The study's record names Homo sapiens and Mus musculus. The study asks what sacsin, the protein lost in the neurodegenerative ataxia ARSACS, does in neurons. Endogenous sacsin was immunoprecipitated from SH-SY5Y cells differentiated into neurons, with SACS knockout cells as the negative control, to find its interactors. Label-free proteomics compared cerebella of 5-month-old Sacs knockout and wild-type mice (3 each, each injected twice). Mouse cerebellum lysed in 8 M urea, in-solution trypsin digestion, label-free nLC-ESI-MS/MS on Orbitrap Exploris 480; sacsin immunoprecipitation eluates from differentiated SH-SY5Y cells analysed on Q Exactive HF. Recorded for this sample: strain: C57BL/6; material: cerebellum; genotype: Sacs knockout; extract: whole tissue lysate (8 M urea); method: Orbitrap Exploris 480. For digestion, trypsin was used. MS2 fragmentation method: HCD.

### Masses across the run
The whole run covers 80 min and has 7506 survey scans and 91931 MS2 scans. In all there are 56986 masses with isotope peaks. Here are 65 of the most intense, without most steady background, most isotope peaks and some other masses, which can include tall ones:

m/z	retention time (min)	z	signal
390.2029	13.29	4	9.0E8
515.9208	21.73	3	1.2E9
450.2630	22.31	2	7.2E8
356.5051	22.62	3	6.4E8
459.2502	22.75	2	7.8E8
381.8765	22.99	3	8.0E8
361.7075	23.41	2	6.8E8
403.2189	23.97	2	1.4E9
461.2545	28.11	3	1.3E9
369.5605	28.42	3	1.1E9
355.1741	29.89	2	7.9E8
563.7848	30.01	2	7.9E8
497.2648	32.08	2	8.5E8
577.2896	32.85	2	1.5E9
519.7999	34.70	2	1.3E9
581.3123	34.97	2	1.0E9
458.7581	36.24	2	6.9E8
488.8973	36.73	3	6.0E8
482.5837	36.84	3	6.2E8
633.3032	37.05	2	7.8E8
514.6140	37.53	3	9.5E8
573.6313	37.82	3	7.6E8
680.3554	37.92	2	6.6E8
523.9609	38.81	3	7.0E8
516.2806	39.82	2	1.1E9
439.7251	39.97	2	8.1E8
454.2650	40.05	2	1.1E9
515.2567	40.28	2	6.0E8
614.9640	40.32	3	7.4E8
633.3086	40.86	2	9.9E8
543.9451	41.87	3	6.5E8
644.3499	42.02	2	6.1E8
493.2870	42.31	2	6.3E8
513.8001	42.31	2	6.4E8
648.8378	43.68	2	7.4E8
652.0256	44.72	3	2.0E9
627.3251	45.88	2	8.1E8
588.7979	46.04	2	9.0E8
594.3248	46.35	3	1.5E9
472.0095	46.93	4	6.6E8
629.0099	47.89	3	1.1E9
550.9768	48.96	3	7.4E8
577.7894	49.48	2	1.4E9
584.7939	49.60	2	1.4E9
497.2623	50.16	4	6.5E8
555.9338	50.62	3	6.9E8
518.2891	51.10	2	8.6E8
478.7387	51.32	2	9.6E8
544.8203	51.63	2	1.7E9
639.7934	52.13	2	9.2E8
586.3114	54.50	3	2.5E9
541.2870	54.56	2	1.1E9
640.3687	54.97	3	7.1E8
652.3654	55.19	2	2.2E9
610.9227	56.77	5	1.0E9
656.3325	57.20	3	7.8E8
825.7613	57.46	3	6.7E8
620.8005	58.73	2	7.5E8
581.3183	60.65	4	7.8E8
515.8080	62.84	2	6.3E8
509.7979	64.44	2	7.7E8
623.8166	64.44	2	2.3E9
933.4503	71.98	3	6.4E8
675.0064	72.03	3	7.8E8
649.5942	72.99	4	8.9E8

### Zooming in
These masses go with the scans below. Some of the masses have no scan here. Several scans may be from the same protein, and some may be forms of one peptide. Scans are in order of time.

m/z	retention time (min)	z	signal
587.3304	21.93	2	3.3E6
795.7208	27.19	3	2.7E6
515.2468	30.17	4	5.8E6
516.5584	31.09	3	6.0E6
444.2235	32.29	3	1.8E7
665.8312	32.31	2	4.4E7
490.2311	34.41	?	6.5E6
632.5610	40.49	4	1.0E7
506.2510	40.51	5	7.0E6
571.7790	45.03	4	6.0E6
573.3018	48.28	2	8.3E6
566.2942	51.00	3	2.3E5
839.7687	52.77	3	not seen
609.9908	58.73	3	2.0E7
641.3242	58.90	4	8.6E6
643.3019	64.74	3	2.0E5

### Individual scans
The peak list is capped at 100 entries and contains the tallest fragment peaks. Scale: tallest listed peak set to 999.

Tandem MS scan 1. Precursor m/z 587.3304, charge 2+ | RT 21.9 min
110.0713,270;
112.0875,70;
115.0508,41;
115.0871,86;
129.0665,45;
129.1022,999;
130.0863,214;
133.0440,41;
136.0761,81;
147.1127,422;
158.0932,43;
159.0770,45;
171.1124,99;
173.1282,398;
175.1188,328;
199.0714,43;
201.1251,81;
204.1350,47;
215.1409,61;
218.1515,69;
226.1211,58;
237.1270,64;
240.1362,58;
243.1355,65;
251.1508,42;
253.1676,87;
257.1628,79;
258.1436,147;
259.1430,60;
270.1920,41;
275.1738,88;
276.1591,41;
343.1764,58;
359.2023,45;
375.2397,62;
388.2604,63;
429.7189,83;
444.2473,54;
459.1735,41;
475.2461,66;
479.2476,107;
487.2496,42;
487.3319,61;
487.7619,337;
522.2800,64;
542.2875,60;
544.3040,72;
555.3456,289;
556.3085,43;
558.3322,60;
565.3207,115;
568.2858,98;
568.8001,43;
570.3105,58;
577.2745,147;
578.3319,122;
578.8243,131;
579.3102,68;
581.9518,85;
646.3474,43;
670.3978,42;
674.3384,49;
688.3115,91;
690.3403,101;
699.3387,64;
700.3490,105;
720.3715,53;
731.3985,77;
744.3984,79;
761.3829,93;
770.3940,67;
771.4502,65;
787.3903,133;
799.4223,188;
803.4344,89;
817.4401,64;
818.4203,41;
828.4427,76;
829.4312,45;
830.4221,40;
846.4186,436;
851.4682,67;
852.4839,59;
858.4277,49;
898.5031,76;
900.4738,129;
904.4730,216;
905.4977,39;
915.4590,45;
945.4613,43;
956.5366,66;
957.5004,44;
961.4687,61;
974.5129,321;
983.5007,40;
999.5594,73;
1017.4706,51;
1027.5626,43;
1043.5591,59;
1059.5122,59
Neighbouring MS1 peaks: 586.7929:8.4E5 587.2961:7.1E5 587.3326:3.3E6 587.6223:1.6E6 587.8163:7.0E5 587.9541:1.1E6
Assigned peaks: 175.1188 [y1 +R]; 375.2397 [y3 +VT]; 690.3403 [y6 +GEE]; 803.4344 [y7 +L]; 904.4730 [y8 +T]; 270.1920 [b2 +LR]; 670.3978 [b6]; 799.4223 [b7 +E]; 898.5031 [b8 +V]; 999.5594 [b9 +T]; 158.0932 [y1-17]; 259.1430 [y2-17]; 487.2496 [y4-17]; 1043.5591 [y9-17]; 522.2800 [y9-17^2+]; 253.1676 [b2-17]; 578.3319 [p-18^2+]; 578.8243 [p-17^2+]; 112.0875 [immonium R-17]
Shortlist:
* LRTLGEEVTR: 0.99
From: Spectrin beta chain (Sptbn2, Q68FG2)
Another precursor seems to contribute: SLKDEDVLQK, 2+, precursor 587.82. Ions: 147.1127 [y1]; 201.1251 [b2]; 275.1738 [y2]; 444.2473 [b4]; 688.3115 [b6]; 731.3985 [y6]; 787.3903 [b7]; 846.4186 [y7]; 900.4738 [b8]; 974.5129 [y8]

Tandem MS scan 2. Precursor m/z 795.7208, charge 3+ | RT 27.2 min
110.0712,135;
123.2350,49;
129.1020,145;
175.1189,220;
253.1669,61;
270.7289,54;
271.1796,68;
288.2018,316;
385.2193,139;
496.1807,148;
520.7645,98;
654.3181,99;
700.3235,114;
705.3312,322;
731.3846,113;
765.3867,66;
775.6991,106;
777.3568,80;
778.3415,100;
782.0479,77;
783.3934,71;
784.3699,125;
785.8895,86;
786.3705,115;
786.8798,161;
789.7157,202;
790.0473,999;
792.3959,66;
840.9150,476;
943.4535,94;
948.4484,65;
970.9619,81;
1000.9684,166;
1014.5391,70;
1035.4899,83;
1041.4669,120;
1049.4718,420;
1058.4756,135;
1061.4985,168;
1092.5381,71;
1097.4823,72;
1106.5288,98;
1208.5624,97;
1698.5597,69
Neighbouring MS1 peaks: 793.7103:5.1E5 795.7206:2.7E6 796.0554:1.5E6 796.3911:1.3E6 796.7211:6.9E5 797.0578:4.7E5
Assigned peaks: 175.1189 [y1 +R]; 288.2018 [y2 +L]; 705.3312 [y5 +C[+57.0215]QE]; 1061.4985 [y8 +LQD]; 1208.5624 [y9 +F]; 1000.9684 [y15^2+]; 1058.4756 [y16^2+ +D]; 385.2193 [b3 +LRD]; 520.7645 [b8^2+]; 783.3934 [b12^2+]; 840.9150 [b13^2+ +D]; 1049.4718 [b16^2+ +C[+57.0215]QE]; 271.1796 [y2-17]; 253.1669 [b2-17]; 654.3181 [b10-17^2+]; 789.7157 [p-18^3+]; 790.0473 [p-17^3+]; 110.0712 [immonium H]
Shortlist:
* LRDNREQQHFLQDC[+57.0215]QELR: 0.99
From: Spectrin beta chain (Sptbn2, Q68FG2)

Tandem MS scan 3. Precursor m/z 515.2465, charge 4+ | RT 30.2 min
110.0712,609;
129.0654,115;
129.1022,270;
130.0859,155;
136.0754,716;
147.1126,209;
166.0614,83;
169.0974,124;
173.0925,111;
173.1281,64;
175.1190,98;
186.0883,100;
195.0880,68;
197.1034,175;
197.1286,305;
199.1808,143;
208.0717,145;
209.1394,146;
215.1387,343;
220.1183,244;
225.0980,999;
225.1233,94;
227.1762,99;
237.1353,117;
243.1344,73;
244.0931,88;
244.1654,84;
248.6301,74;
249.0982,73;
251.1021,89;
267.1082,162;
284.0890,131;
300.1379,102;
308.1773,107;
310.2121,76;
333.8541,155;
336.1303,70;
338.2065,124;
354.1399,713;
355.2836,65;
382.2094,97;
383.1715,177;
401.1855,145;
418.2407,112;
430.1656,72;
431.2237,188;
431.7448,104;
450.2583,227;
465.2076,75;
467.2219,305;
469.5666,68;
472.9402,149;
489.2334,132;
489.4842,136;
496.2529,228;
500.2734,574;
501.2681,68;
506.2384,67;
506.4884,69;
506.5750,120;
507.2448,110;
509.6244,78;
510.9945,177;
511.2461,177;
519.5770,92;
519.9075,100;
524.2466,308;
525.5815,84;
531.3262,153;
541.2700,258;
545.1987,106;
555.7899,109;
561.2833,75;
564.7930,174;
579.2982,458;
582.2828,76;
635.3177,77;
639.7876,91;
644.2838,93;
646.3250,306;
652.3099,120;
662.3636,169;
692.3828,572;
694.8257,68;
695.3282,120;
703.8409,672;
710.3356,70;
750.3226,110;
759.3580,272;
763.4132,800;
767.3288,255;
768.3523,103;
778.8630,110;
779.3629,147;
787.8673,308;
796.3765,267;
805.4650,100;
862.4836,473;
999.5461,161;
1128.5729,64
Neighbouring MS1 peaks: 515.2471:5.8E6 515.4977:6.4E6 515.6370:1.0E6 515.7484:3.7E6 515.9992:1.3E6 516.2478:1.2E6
Assigned peaks: 147.1126 [y1 +K]; 418.2407 [y3 +RD]; 531.3262 [y4 +L]; 662.3636 [y5 +M]; 763.4132 [y6 +T]; 382.2094 [y6^2+]; 862.4836 [y7 +V]; 431.7448 [y7^2+]; 999.5461 [y8 +H]; 500.2734 [y8^2+]; 333.8541 [y8^3+]; 1128.5729 [y9 +E]; 564.7930 [y9^2+]; 646.3250 [y10^2+ +Y]; 431.2237 [y10^3+]; 703.8409 [y11^2+ +D]; 469.5666 [y11^3+]; 796.3765 [y13^2+ +GQ]; 225.0980 [b2 +SH]; 354.1399 [b3 +E]; 467.2219 [b4 +L]; 524.2466 [b5 +G]; 652.3099 [b6 +Q]; 767.3288 [b7 +D]; 129.1022 [y1-18]; 130.0859 [y1-17]; 555.7899 [y9-18^2+]; 694.8257 [y11-18^2+]; 695.3282 [y11-17^2+]; 759.3580 [y12-17^2+]; 787.8673 [y13-17^2+]; 336.1303 [b3-18]; 506.2384 [b5-18]; 197.1034 [a2]; 496.2529 [a5]; 510.9945 [p-17^4+]; 186.0883 [internal-GQ]; 209.1394 [internal-HV-28]; 215.1387 [internal-EL-28]; 225.1233 [internal-EL-18]; 237.1353 [internal-HV]; 243.1344 [internal-EL]; 244.0931 [internal-QD]; 249.0982 [internal-HE-18]; 267.1082 [internal-HE]; 545.1987 [internal-DYEH]; 110.0712 [immonium H]; 136.0754 [immonium Y]; 511.2461 [p-17^4+ isotope]
Shortlist:
* SHELGQDYEHVTMLRDK: 0.99
From: Spectrin beta chain (Sptbn2, Q68FG2)

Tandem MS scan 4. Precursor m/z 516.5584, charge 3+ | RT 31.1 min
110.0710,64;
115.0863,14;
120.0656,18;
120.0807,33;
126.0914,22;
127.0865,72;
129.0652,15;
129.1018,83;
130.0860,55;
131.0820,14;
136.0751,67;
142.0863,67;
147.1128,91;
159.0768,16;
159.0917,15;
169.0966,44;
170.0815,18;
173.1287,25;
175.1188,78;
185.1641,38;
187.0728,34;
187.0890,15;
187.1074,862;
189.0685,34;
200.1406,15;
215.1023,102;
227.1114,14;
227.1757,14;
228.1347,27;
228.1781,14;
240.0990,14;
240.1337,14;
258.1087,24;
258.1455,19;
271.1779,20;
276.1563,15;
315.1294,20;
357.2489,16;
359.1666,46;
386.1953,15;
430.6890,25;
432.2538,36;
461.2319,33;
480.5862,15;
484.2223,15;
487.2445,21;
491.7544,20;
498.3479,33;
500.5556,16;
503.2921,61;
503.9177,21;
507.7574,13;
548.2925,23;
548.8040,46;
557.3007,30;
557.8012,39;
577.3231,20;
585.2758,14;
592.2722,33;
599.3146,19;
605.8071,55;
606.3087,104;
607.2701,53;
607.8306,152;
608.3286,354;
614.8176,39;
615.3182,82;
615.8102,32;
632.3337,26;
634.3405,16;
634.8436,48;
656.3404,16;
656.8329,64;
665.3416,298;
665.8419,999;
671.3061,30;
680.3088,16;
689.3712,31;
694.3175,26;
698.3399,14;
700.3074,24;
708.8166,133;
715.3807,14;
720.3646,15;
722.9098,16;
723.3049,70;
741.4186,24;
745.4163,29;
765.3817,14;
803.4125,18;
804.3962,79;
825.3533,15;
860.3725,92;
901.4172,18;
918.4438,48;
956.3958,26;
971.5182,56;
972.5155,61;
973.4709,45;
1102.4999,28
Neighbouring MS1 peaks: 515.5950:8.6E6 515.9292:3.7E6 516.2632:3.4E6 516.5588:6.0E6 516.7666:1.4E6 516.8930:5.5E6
Assigned peaks: 147.1128 [y1 +K]; 276.1563 [y2 +E]; 461.2319 [y4 +GQ]; 592.2722 [y5 +M]; 723.3049 [y6 +M]; 860.3725 [y7 +H]; 430.6890 [y7^2+]; 973.4709 [y8 +L]; 1102.4999 [y9 +E]; 680.3088 [y11^2+ +EQ]; 708.8166 [y12^2+ +G]; 189.0685 [b2 +MG]; 825.3533 [b7]; 956.3958 [b8 +M]; 129.1018 [y1-18]; 130.0860 [y1-17]; 258.1455 [y2-18]; 607.2701 [y10-17^2+]; 671.3061 [y11-18^2+]; 700.3074 [y12-17^2+]; 110.0710 [immonium H]
Shortlist:
* MGEQELHMMGQEK: 0.99
From: Spectrin beta chain (Sptbn2, Q68FG2)

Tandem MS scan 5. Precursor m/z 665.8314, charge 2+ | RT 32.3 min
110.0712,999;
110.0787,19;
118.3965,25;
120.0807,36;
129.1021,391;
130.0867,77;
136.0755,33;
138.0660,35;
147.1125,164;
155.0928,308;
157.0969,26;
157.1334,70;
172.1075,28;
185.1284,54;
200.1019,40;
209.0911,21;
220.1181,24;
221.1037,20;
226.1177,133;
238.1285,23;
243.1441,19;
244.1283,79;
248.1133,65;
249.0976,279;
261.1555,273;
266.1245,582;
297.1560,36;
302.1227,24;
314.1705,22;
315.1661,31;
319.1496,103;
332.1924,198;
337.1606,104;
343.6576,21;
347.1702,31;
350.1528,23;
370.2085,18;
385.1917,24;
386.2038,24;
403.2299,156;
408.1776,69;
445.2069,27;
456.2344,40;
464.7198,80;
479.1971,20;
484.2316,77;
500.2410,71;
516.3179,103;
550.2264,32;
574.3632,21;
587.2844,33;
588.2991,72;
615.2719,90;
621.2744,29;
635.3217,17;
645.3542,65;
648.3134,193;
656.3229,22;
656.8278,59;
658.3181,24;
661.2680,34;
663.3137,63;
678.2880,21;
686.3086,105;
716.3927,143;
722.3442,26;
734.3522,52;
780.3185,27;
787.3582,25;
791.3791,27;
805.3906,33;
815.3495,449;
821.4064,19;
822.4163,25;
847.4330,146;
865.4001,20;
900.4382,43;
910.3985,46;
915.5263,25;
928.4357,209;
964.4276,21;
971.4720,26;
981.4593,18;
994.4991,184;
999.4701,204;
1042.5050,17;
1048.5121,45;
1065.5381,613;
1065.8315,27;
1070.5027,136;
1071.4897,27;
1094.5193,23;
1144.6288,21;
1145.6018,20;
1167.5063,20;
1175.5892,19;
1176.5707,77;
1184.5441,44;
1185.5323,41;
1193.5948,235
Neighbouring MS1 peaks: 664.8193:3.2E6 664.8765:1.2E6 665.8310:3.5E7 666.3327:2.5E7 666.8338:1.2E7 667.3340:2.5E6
Assigned peaks: 147.1125 [y1 +K]; 261.1555 [y2 +N]; 332.1924 [y3 +A]; 403.2299 [y4 +A]; 516.3179 [y5 +L]; 645.3542 [y6 +E]; 716.3927 [y7 +A]; 847.4330 [y8 +M]; 994.4991 [y9 +F]; 1065.5381 [y10 +A]; 1193.5948 [y11 +Q]; 266.1245 [b2 +HQ]; 337.1606 [b3 +A]; 484.2316 [b4 +F]; 615.2719 [b5 +M]; 686.3086 [b6 +A]; 343.6576 [b6^2+]; 815.3495 [b7 +E]; 408.1776 [b7^2+]; 928.4357 [b8 +L]; 464.7198 [b8^2+]; 999.4701 [b9 +A]; 500.2410 [b9^2+]; 1070.5027 [b10 +A]; 1184.5441 [b11 +N]; 129.1021 [y1-18]; 130.0867 [y1-17]; 243.1441 [y2-18]; 244.1283 [y2-17]; 315.1661 [y3-17]; 386.2038 [y4-17]; 1048.5121 [y10-17]; 1175.5892 [y11-18]; 1176.5707 [y11-17]; 588.2991 [y11-18^2+]; 248.1133 [b2-18]; 249.0976 [b2-17]; 319.1496 [b3-18]; 981.4593 [b9-18]; 238.1285 [a2]; 456.2344 [a4]; 787.3582 [a7]; 900.4382 [a8]; 971.4720 [a9]; 656.8278 [p-18^2+]; 157.1334 [internal-LA-28]; 172.1075 [internal-QA-28]; 185.1284 [internal-LA]; 200.1019 [internal-QA]; 314.1705 [internal-AEL]; 347.1702 [internal-QAF]; 350.1528 [internal-AFM]; 370.2085 [internal-LAAN]; 479.1971 [internal-FMAE]; 110.0712 [immonium H]; 120.0807 [immonium F]
Shortlist:
* HQAFMAELAANK: 0.99
From: Spectrin beta chain (Sptbn2, Q68FG2)

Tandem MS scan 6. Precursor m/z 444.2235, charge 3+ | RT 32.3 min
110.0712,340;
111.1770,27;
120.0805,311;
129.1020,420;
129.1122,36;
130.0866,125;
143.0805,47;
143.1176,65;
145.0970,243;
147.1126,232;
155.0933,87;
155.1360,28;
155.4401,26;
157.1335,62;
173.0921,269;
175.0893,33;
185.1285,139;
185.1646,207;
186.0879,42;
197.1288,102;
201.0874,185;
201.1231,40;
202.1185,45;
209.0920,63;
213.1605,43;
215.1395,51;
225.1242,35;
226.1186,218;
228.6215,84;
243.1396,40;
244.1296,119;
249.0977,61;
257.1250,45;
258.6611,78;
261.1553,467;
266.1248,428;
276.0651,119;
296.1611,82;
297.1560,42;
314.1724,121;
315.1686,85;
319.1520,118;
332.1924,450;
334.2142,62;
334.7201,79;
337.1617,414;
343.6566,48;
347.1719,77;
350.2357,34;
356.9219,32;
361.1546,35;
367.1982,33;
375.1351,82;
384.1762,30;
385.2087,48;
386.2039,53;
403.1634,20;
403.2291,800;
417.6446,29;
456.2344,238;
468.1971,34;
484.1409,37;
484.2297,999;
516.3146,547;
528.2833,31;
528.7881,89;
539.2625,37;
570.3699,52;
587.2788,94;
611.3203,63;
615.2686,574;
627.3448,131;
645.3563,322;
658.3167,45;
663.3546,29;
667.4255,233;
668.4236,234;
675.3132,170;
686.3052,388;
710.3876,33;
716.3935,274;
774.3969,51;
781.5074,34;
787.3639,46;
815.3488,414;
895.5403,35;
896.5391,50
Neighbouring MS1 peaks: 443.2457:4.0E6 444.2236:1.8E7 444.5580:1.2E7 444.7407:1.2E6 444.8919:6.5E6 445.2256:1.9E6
Same neutral mass as scan 5, in a different charge state and at about the same time. Shared peaks include that scan's b7, y1, y2, y3, y4, y5, y6 and y7.
Assigned peaks: 147.1126 [y1 +K]; 261.1553 [y2 +N]; 332.1924 [y3 +A]; 403.2291 [y4 +A]; 202.1185 [y4^2+]; 516.3146 [y5 +L]; 258.6611 [y5^2+]; 645.3563 [y6 +E]; 716.3935 [y7 +A]; 266.1248 [b2 +HQ]; 337.1617 [b3 +A]; 484.2297 [b4 +F]; 615.2686 [b5 +M]; 686.3052 [b6 +A]; 343.6566 [b6^2+]; 815.3488 [b7 +E]; 129.1020 [y1-18]; 130.0866 [y1-17]; 244.1296 [y2-17]; 315.1686 [y3-17]; 386.2039 [y4-17]; 627.3448 [y6-18]; 314.1724 [y6-18^2+]; 249.0977 [b2-17]; 319.1520 [b3-18]; 456.2344 [a4]; 587.2788 [a5]; 658.3167 [a6]; 143.0805 [internal-AA]; 157.1335 [internal-LA-28]; 173.0921 [internal-AE-28]; 185.1285 [internal-LA]; 186.0879 [internal-AN]; 201.0874 [internal-AE]; 257.1250 [internal-AAN]; 347.1719 [internal-QAF]; 385.2087 [internal-AELA]; 110.0712 [immonium H]; 120.0805 [immonium F]
Shortlist:
* HQAFMAELAANK: 0.99
From: Spectrin beta chain (Sptbn2, Q68FG2)

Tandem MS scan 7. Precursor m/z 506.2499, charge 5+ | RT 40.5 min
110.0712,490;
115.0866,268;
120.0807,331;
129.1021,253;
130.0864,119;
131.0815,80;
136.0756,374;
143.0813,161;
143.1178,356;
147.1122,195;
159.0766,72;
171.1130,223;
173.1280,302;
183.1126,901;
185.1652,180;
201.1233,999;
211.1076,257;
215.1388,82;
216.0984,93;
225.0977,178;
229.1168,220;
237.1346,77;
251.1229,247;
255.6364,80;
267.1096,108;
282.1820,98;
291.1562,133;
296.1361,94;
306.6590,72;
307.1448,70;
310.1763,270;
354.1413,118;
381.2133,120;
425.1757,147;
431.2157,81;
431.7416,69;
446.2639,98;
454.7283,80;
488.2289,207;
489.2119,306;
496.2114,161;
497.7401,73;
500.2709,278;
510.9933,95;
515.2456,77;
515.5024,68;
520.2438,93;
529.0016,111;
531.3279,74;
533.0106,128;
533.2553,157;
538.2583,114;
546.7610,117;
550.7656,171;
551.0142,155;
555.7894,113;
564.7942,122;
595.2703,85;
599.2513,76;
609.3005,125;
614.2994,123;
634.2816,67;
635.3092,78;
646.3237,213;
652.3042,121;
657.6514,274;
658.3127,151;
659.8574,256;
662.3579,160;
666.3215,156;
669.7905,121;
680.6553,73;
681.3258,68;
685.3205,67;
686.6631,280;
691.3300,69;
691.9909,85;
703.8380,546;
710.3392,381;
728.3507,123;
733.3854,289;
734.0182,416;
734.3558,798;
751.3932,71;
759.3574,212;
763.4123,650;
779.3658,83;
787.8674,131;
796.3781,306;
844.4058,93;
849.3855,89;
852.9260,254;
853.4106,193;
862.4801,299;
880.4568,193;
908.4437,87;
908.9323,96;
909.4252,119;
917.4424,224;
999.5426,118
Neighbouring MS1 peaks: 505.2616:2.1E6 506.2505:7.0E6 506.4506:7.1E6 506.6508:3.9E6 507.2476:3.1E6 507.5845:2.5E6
Compared with scan 3, the neutral mass is about 469.26 Da heavier. Shared peaks include that scan's y7^2+, y8, y8^2+, y9^2+, y10^2+, y10^3+, y11^2+ and y13^2+.
Assigned peaks: 147.1122 [y1 +K]; 531.3279 [y4 +LRD]; 662.3579 [y5 +M]; 763.4123 [y6 +T]; 862.4801 [y7 +V]; 431.7416 [y7^2+]; 999.5426 [y8 +H]; 500.2709 [y8^2+]; 564.7942 [y9^2+ +E]; 646.3237 [y10^2+ +Y]; 431.2157 [y10^3+]; 703.8380 [y11^2+ +D]; 796.3781 [y13^2+ +GQ]; 852.9260 [y14^2+ +L]; 917.4424 [y15^2+ +E]; 657.6514 [y16^3+ +H]; 686.6631 [y17^3+ +S]; 710.3392 [y18^3+ +A]; 734.0182 [y19^3+ +A]; 229.1168 [b2 +EV]; 129.1021 [y1-18]; 130.0864 [y1-17]; 555.7894 [y9-18^2+]; 759.3574 [y12-17^2+]; 787.8674 [y13-17^2+]; 844.4058 [y14-17^2+]; 908.4437 [y15-18^2+]; 908.9323 [y15-17^2+]; 211.1076 [b2-18]; 310.1763 [b3-18]; 381.2133 [b4-18]; 691.3300 [b13-18^2+]; 201.1233 [a2]; 115.0866 [internal-AA-28]; 131.0815 [internal-AS-28]; 143.0813 [internal-AA]; 143.1178 [internal-VA-28]; 159.0766 [internal-AS]; 171.1130 [internal-VA]; 225.0977 [internal-SH]; 237.1346 [internal-HV]; 267.1096 [internal-HE]; 296.1361 [internal-ASH]; 354.1413 [internal-SHE]; 425.1757 [internal-ASHE]; 110.0712 [immonium H]; 136.0756 [immonium Y]; 734.3558 [y19^3+ isotope]
Shortlist:
* EVVAASHELGQDYEHVTMLRDK: 0.99
From: Spectrin beta chain (Sptbn2, Q68FG2)

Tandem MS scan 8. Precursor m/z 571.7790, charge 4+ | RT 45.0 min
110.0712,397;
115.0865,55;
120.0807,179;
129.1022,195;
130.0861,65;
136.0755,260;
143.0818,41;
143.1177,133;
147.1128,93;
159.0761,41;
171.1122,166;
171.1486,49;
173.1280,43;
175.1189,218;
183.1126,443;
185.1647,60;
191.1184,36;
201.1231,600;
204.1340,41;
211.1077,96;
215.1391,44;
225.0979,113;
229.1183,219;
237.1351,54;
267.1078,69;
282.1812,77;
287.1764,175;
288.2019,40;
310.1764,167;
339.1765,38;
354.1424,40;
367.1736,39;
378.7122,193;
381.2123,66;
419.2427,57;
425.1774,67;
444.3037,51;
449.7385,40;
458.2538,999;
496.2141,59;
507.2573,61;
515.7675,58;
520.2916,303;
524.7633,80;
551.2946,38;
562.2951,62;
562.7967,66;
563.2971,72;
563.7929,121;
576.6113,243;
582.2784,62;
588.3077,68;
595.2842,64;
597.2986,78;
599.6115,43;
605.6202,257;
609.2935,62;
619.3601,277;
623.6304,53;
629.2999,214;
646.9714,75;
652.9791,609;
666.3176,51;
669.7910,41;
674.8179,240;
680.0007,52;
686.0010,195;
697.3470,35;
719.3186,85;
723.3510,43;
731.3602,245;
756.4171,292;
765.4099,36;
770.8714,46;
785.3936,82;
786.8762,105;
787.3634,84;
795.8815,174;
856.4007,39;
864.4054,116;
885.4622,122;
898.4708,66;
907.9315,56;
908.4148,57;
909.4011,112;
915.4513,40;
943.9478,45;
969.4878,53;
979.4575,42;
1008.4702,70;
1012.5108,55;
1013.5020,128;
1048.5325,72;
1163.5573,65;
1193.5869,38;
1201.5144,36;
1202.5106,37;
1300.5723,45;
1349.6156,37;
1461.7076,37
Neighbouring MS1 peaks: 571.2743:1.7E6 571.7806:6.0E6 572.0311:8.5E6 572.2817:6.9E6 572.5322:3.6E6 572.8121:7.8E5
Relative to scan 7, this peptide measures about 243.13 Da lighter. The peaks in common include that scan's b2. Shifted by that mass: scan 7's y4 to 288.2019 (y2 here), y5 to 419.2427 (y3 here), y6 to 520.2916 (y4 here), y7 to 619.3601 (y5 here), y8 to 756.4171 (y6 here).
Assigned peaks: 175.1189 [y1 +R]; 288.2019 [y2 +L]; 419.2427 [y3 +M]; 520.2916 [y4 +T]; 619.3601 [y5 +V]; 756.4171 [y6 +H]; 378.7122 [y6^2+]; 885.4622 [y7 +E]; 1048.5325 [y8 +Y]; 524.7633 [y8^2+]; 1163.5573 [y9 +D]; 582.2784 [y9^2+]; 674.8179 [y11^2+ +GQ]; 1461.7076 [y12 +L]; 731.3602 [y12^2+]; 795.8815 [y13^2+ +E]; 864.4054 [y14^2+ +H]; 576.6113 [y14^3+]; 907.9315 [y15^2+ +S]; 605.6202 [y15^3+]; 629.2999 [y16^3+ +A]; 652.9791 [y17^3+ +A]; 686.0010 [y18^3+ +V]; 229.1183 [b2 +EV]; 786.8762 [y13-18^2+]; 787.3634 [y13-17^2+]; 211.1077 [b2-18]; 310.1764 [b3-18]; 381.2123 [b4-18]; 201.1231 [a2]; 115.0865 [internal-AA-28]; 143.0818 [internal-AA]; 143.1177 [internal-VA-28]; 159.0761 [internal-AS]; 171.1122 [internal-VA]; 225.0979 [internal-SH]; 237.1351 [internal-HV]; 267.1078 [internal-HE]; 354.1424 [internal-SHE]; 367.1736 [internal-AASH]; 425.1774 [internal-ASHE]; 110.0712 [immonium H]; 136.0755 [immonium Y]
Shortlist:
* EVVAASHELGQDYEHVTMLR: 0.99
From: Spectrin beta chain (Sptbn2, Q68FG2)

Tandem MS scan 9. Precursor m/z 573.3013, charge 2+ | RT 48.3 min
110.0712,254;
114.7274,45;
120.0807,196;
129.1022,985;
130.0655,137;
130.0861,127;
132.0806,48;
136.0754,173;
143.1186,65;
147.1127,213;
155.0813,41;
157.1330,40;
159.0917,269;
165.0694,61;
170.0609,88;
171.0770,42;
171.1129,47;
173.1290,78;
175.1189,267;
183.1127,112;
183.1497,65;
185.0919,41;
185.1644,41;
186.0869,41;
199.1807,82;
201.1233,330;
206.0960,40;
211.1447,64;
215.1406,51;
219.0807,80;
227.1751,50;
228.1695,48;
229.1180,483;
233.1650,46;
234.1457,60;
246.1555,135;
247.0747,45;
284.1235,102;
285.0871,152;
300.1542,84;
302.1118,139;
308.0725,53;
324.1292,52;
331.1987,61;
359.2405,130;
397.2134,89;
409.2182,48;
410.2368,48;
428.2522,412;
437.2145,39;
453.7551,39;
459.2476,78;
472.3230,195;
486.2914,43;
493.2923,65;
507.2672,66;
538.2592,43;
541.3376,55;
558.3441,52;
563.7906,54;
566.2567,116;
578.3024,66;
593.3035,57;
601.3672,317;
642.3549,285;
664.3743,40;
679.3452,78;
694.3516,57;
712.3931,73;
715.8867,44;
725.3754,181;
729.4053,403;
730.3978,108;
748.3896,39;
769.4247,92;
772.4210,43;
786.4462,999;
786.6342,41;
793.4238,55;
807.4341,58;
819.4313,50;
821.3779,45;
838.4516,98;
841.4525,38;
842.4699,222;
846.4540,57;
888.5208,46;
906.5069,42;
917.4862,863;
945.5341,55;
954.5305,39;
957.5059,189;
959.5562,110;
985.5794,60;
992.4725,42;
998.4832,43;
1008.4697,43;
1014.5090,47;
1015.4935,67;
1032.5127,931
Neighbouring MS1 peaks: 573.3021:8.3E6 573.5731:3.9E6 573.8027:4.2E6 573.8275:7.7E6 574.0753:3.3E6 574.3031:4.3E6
Assigned peaks: 175.1189 [y1 +R]; 246.1555 [y2 +A]; 359.2405 [y3 +L]; 472.3230 [y4 +L]; 601.3672 [y5 +E]; 786.4462 [y7 +GQ]; 917.4862 [y8 +M]; 459.2476 [y8^2+]; 1032.5127 [y9 +D]; 229.1180 [b2 +ID]; 712.3931 [y6-17]; 769.4247 [y7-17]; 1014.5090 [y9-18]; 1015.4935 [y9-17]; 201.1233 [a2]
Shortlist:
* IDMGQELLAR: 0.99
From: Spectrin beta chain (Sptbn2, Q68FG2)

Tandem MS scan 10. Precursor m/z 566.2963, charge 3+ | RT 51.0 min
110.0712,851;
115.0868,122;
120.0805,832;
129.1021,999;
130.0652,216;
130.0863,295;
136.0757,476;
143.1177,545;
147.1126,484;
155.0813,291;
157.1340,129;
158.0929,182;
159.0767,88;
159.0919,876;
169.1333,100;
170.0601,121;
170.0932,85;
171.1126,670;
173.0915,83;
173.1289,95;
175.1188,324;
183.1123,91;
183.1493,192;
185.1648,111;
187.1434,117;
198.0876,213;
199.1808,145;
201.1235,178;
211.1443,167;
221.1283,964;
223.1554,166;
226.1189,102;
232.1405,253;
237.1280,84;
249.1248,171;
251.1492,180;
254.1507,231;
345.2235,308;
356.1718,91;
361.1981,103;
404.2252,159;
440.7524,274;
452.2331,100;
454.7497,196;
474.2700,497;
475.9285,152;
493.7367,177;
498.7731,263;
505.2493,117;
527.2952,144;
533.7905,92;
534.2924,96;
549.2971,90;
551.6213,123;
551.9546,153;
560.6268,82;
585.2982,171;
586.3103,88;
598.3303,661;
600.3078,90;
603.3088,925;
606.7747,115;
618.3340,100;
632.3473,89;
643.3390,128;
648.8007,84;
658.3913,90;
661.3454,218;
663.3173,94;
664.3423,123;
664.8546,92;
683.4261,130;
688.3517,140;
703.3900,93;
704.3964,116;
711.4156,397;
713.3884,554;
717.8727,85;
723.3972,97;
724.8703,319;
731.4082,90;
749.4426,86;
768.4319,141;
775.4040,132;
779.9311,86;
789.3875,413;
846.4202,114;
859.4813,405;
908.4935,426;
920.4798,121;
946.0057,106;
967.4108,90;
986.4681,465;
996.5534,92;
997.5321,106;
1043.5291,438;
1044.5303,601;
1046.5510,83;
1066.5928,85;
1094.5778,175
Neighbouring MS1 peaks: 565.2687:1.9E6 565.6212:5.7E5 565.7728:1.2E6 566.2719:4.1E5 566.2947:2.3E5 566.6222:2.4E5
Assigned peaks: 175.1188 [y1 +R]; 232.1405 [y2 +G]; 345.2235 [y3 +L]; 474.2700 [y4 +E]; 603.3088 [y5 +E]; 789.3875 [y6 +W]; 846.4202 [y7 +G]; 986.4681 [y9 +GT[-18.0106]]; 493.7367 [y9^2+]; 527.2952 [b4]; 598.3303 [b5 +A]; 711.4156 [b6 +L]; 768.4319 [b7 +G]; 908.4935 [b9 +T[-18.0106]G]; 454.7497 [b9^2+]; 1094.5778 [b10 +W]; 158.0929 [y1-17]; 585.2982 [y5-18]; 724.8703 [b13-17^2+]; 560.6268 [p-17^3+]; 198.0876 [internal-GT[-18.0106]G]; 254.1507 [internal-LGT[-18.0106]]; 159.0919 [immonium W]
Shortlist:
* QRLEALGT[-18.0106]GWEELGR: 0.90
From: Spectrin beta chain (Sptbn2, Q68FG2)

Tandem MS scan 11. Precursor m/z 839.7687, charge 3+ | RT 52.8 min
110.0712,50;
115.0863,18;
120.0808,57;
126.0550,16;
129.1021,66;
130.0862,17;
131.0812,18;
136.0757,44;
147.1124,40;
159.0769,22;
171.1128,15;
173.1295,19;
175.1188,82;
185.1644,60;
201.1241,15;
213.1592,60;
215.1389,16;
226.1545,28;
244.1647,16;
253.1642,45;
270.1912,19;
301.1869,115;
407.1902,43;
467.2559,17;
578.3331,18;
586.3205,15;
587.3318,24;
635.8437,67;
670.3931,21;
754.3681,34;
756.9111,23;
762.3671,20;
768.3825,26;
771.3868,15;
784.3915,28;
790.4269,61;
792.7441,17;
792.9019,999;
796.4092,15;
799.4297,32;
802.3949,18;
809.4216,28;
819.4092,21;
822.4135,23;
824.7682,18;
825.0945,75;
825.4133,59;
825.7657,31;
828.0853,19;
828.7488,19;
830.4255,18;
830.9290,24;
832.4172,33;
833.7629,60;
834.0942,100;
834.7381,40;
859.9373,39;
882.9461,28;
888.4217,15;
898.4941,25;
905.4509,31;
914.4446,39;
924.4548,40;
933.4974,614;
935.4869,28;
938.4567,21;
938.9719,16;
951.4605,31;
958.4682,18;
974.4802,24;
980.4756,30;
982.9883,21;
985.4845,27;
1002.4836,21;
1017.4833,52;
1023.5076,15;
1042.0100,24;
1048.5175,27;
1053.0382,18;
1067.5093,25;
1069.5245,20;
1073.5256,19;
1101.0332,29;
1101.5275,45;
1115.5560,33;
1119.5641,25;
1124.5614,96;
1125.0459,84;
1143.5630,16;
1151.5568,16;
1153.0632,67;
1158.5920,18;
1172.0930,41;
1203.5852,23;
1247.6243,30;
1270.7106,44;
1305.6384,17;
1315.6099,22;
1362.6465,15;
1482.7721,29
Against scan 1, this peptide measures about 1343.64 Da heavier. Shared peaks include scan 1's b2, b6, b7, b8 and y1.
Assigned peaks: 175.1188 [y1 +R]; 933.4974 [y7]; 467.2559 [y7^2+]; 1048.5175 [y8 +D]; 1119.5641 [y9 +A]; 1247.6243 [y10 +Q]; 1362.6465 [y11 +D]; 859.9373 [y14^2+ +VTR]; 924.4548 [y15^2+ +E]; 1017.4833 [y17^2+ +GE]; 1124.5614 [y19^2+ +TL]; 270.1912 [b2 +LR]; 670.3931 [b6]; 799.4297 [b7 +E]; 898.4941 [b8 +V]; 578.3331 [b10^2+ +TR]; 635.8437 [b11^2+ +D]; 792.9019 [b14^2+ +QAD]; 905.4509 [b16^2+ +PQ]; 985.4845 [b17^2+ +C[+57.0215]]; 1042.0100 [b18^2+ +L]; 1115.5560 [b19^2+ +F]; 1172.0930 [b20^2+ +L]; 819.4092 [y6-17]; 980.4756 [y16-17^2+]; 253.1642 [b2-17]; 784.3915 [b14-17^2+]; 832.4172 [b15-18^2+]; 833.7629 [p-18^3+]; 834.0942 [p-17^3+]; 171.1128 [internal-LG]; 173.1295 [internal-VT-28]; 201.1241 [internal-VT]; 215.1389 [internal-TL]; 120.0808 [immonium F]
Shortlist:
* LRTLGEEVTRDQADPQC[+57.0215]LFLR: 0.99
From: Spectrin beta chain (Sptbn2, Q68FG2)

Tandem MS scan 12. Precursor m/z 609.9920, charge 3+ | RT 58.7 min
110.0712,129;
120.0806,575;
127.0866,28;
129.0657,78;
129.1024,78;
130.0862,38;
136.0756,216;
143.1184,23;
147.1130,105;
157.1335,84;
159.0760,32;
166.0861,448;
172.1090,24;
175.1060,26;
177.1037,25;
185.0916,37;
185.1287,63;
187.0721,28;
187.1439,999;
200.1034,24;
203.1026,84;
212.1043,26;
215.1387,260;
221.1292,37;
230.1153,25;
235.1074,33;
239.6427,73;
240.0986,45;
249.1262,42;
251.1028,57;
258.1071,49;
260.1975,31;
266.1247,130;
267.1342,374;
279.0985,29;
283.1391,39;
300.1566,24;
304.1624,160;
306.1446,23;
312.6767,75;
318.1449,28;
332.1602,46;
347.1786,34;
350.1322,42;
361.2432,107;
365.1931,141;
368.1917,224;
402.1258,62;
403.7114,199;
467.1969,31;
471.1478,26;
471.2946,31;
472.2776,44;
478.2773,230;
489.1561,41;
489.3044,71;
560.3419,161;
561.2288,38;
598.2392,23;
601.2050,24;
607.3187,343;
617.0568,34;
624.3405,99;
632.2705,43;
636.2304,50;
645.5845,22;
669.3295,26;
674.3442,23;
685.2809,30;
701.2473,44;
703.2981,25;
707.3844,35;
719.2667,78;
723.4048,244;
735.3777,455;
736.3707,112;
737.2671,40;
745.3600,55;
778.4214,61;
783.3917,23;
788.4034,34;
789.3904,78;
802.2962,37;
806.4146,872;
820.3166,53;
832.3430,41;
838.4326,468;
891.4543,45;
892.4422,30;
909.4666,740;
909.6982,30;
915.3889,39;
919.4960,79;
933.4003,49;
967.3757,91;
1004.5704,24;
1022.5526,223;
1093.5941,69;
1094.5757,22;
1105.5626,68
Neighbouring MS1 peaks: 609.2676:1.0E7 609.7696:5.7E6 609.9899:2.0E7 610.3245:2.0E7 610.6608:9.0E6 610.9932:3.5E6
Assigned peaks: 147.1130 [y1 +K]; 260.1975 [y2 +I]; 361.2432 [y3 +T]; 489.3044 [y4 +Q]; 560.3419 [y5 +A]; 723.4048 [y6 +Y]; 838.4326 [y7 +D]; 909.4666 [y8 +A]; 1022.5526 [y9 +L]; 1093.5941 [y10 +A]; 266.1247 [b2 +HQ]; 365.1931 [b3 +V]; 478.2773 [b4 +L]; 239.6427 [b4^2+]; 607.3187 [b5 +E]; 304.1624 [b5^2+]; 735.3777 [b6 +Q]; 368.1917 [b6^2+]; 806.4146 [b7 +A]; 403.7114 [b7^2+]; 919.4960 [b8 +L]; 1105.5626 [b10 +AD]; 129.1024 [y1-18]; 130.0862 [y1-17]; 471.2946 [y4-18]; 472.2776 [y4-17]; 891.4543 [y8-18]; 892.4422 [y8-17]; 347.1786 [b3-18]; 788.4034 [b7-18]; 789.3904 [b7-17]; 707.3844 [a6]; 778.4214 [a7]; 157.1335 [internal-AL-28]; 159.0760 [internal-AD-28]; 172.1090 [internal-QA-28]; 185.1287 [internal-AL]; 187.0721 [internal-AD]; 187.1439 [internal-TI-28]; 200.1034 [internal-QA]; 212.1043 [internal-QT-18]; 215.1387 [internal-TI]; 230.1153 [internal-QT]; 235.1074 [internal-YA]; 240.0986 [internal-EQ-18]; 251.1028 [internal-DY-28]; 258.1071 [internal-EQ]; 279.0985 [internal-DY]; 300.1566 [internal-LAD]; 350.1322 [internal-ADY]; 110.0712 [immonium H]; 136.0756 [immonium Y]
Shortlist:
* HQVLEQALADYAQTIK: 0.99
From: Spectrin beta chain (Sptbn2, Q68FG2)

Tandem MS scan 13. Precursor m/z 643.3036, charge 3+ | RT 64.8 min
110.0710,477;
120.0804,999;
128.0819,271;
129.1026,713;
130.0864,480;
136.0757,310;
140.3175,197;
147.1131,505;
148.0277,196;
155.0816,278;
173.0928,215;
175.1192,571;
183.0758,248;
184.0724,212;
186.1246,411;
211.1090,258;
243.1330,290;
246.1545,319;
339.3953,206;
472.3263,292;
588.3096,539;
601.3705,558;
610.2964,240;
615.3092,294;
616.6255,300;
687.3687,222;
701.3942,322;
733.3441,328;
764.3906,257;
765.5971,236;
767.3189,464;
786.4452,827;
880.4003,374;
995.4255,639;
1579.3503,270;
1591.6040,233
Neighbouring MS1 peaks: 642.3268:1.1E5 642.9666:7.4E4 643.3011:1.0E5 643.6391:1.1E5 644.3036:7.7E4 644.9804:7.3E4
Relative to scan 9, this peptide measures about 782.30 Da heavier. Shared peaks include scan 9's y1, y2, y4, y5 and y7.
Assigned peaks: 175.1192 [y1 +R]; 246.1545 [y2 +A]; 472.3263 [y4 +LL]; 601.3705 [y5 +E]; 786.4452 [y7 +GQ]; 767.3189 [b7]; 880.4003 [b8 +I]; 995.4255 [b9 +D]; 120.0804 [immonium F]
Shortlist:
* ADRFSSCIDM[+15.9949]GQELLAR: 0.99
From: Spectrin beta chain (Sptbn2, Q68FG2)

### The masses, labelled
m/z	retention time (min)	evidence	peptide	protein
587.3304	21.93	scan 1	LRTLGEEVTR	Sptbn2
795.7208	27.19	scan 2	LRDNREQQHFLQDC[+57.0215]QELR	Sptbn2
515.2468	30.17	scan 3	SHELGQDYEHVTMLRDK	Sptbn2
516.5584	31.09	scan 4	MGEQELHMMGQEK	Sptbn2
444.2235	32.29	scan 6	HQAFMAELAANK	Sptbn2
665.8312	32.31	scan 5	HQAFMAELAANK	Sptbn2
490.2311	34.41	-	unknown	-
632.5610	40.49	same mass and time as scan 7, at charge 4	EVVAASHELGQDYEHVTMLRDK	Sptbn2
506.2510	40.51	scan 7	EVVAASHELGQDYEHVTMLRDK	Sptbn2
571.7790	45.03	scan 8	EVVAASHELGQDYEHVTMLR	Sptbn2
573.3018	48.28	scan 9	IDMGQELLAR	Sptbn2
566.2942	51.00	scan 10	QRLEALGT[-18.0106]GWEELGR	Sptbn2
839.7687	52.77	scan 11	LRTLGEEVTRDQADPQC[+57.0215]LFLR	Sptbn2
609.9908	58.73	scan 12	HQVLEQALADYAQTIK	Sptbn2
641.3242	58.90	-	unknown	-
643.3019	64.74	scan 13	ADRFSSCIDM[+15.9949]GQELLAR	Sptbn2

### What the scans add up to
- Scans 1, 2, 3, 4, 5, 6, 7, 8, 9, 10, 11, 12 and 13: 12 peptides of Spectrin beta chain (Sptbn2, Q68FG2). These scans cover residues 1124-1159, 1274-1291, 1319-1330, 1604-1616, 1630-1645, 1714-1735 and 1960-1976 of its 2388 residues.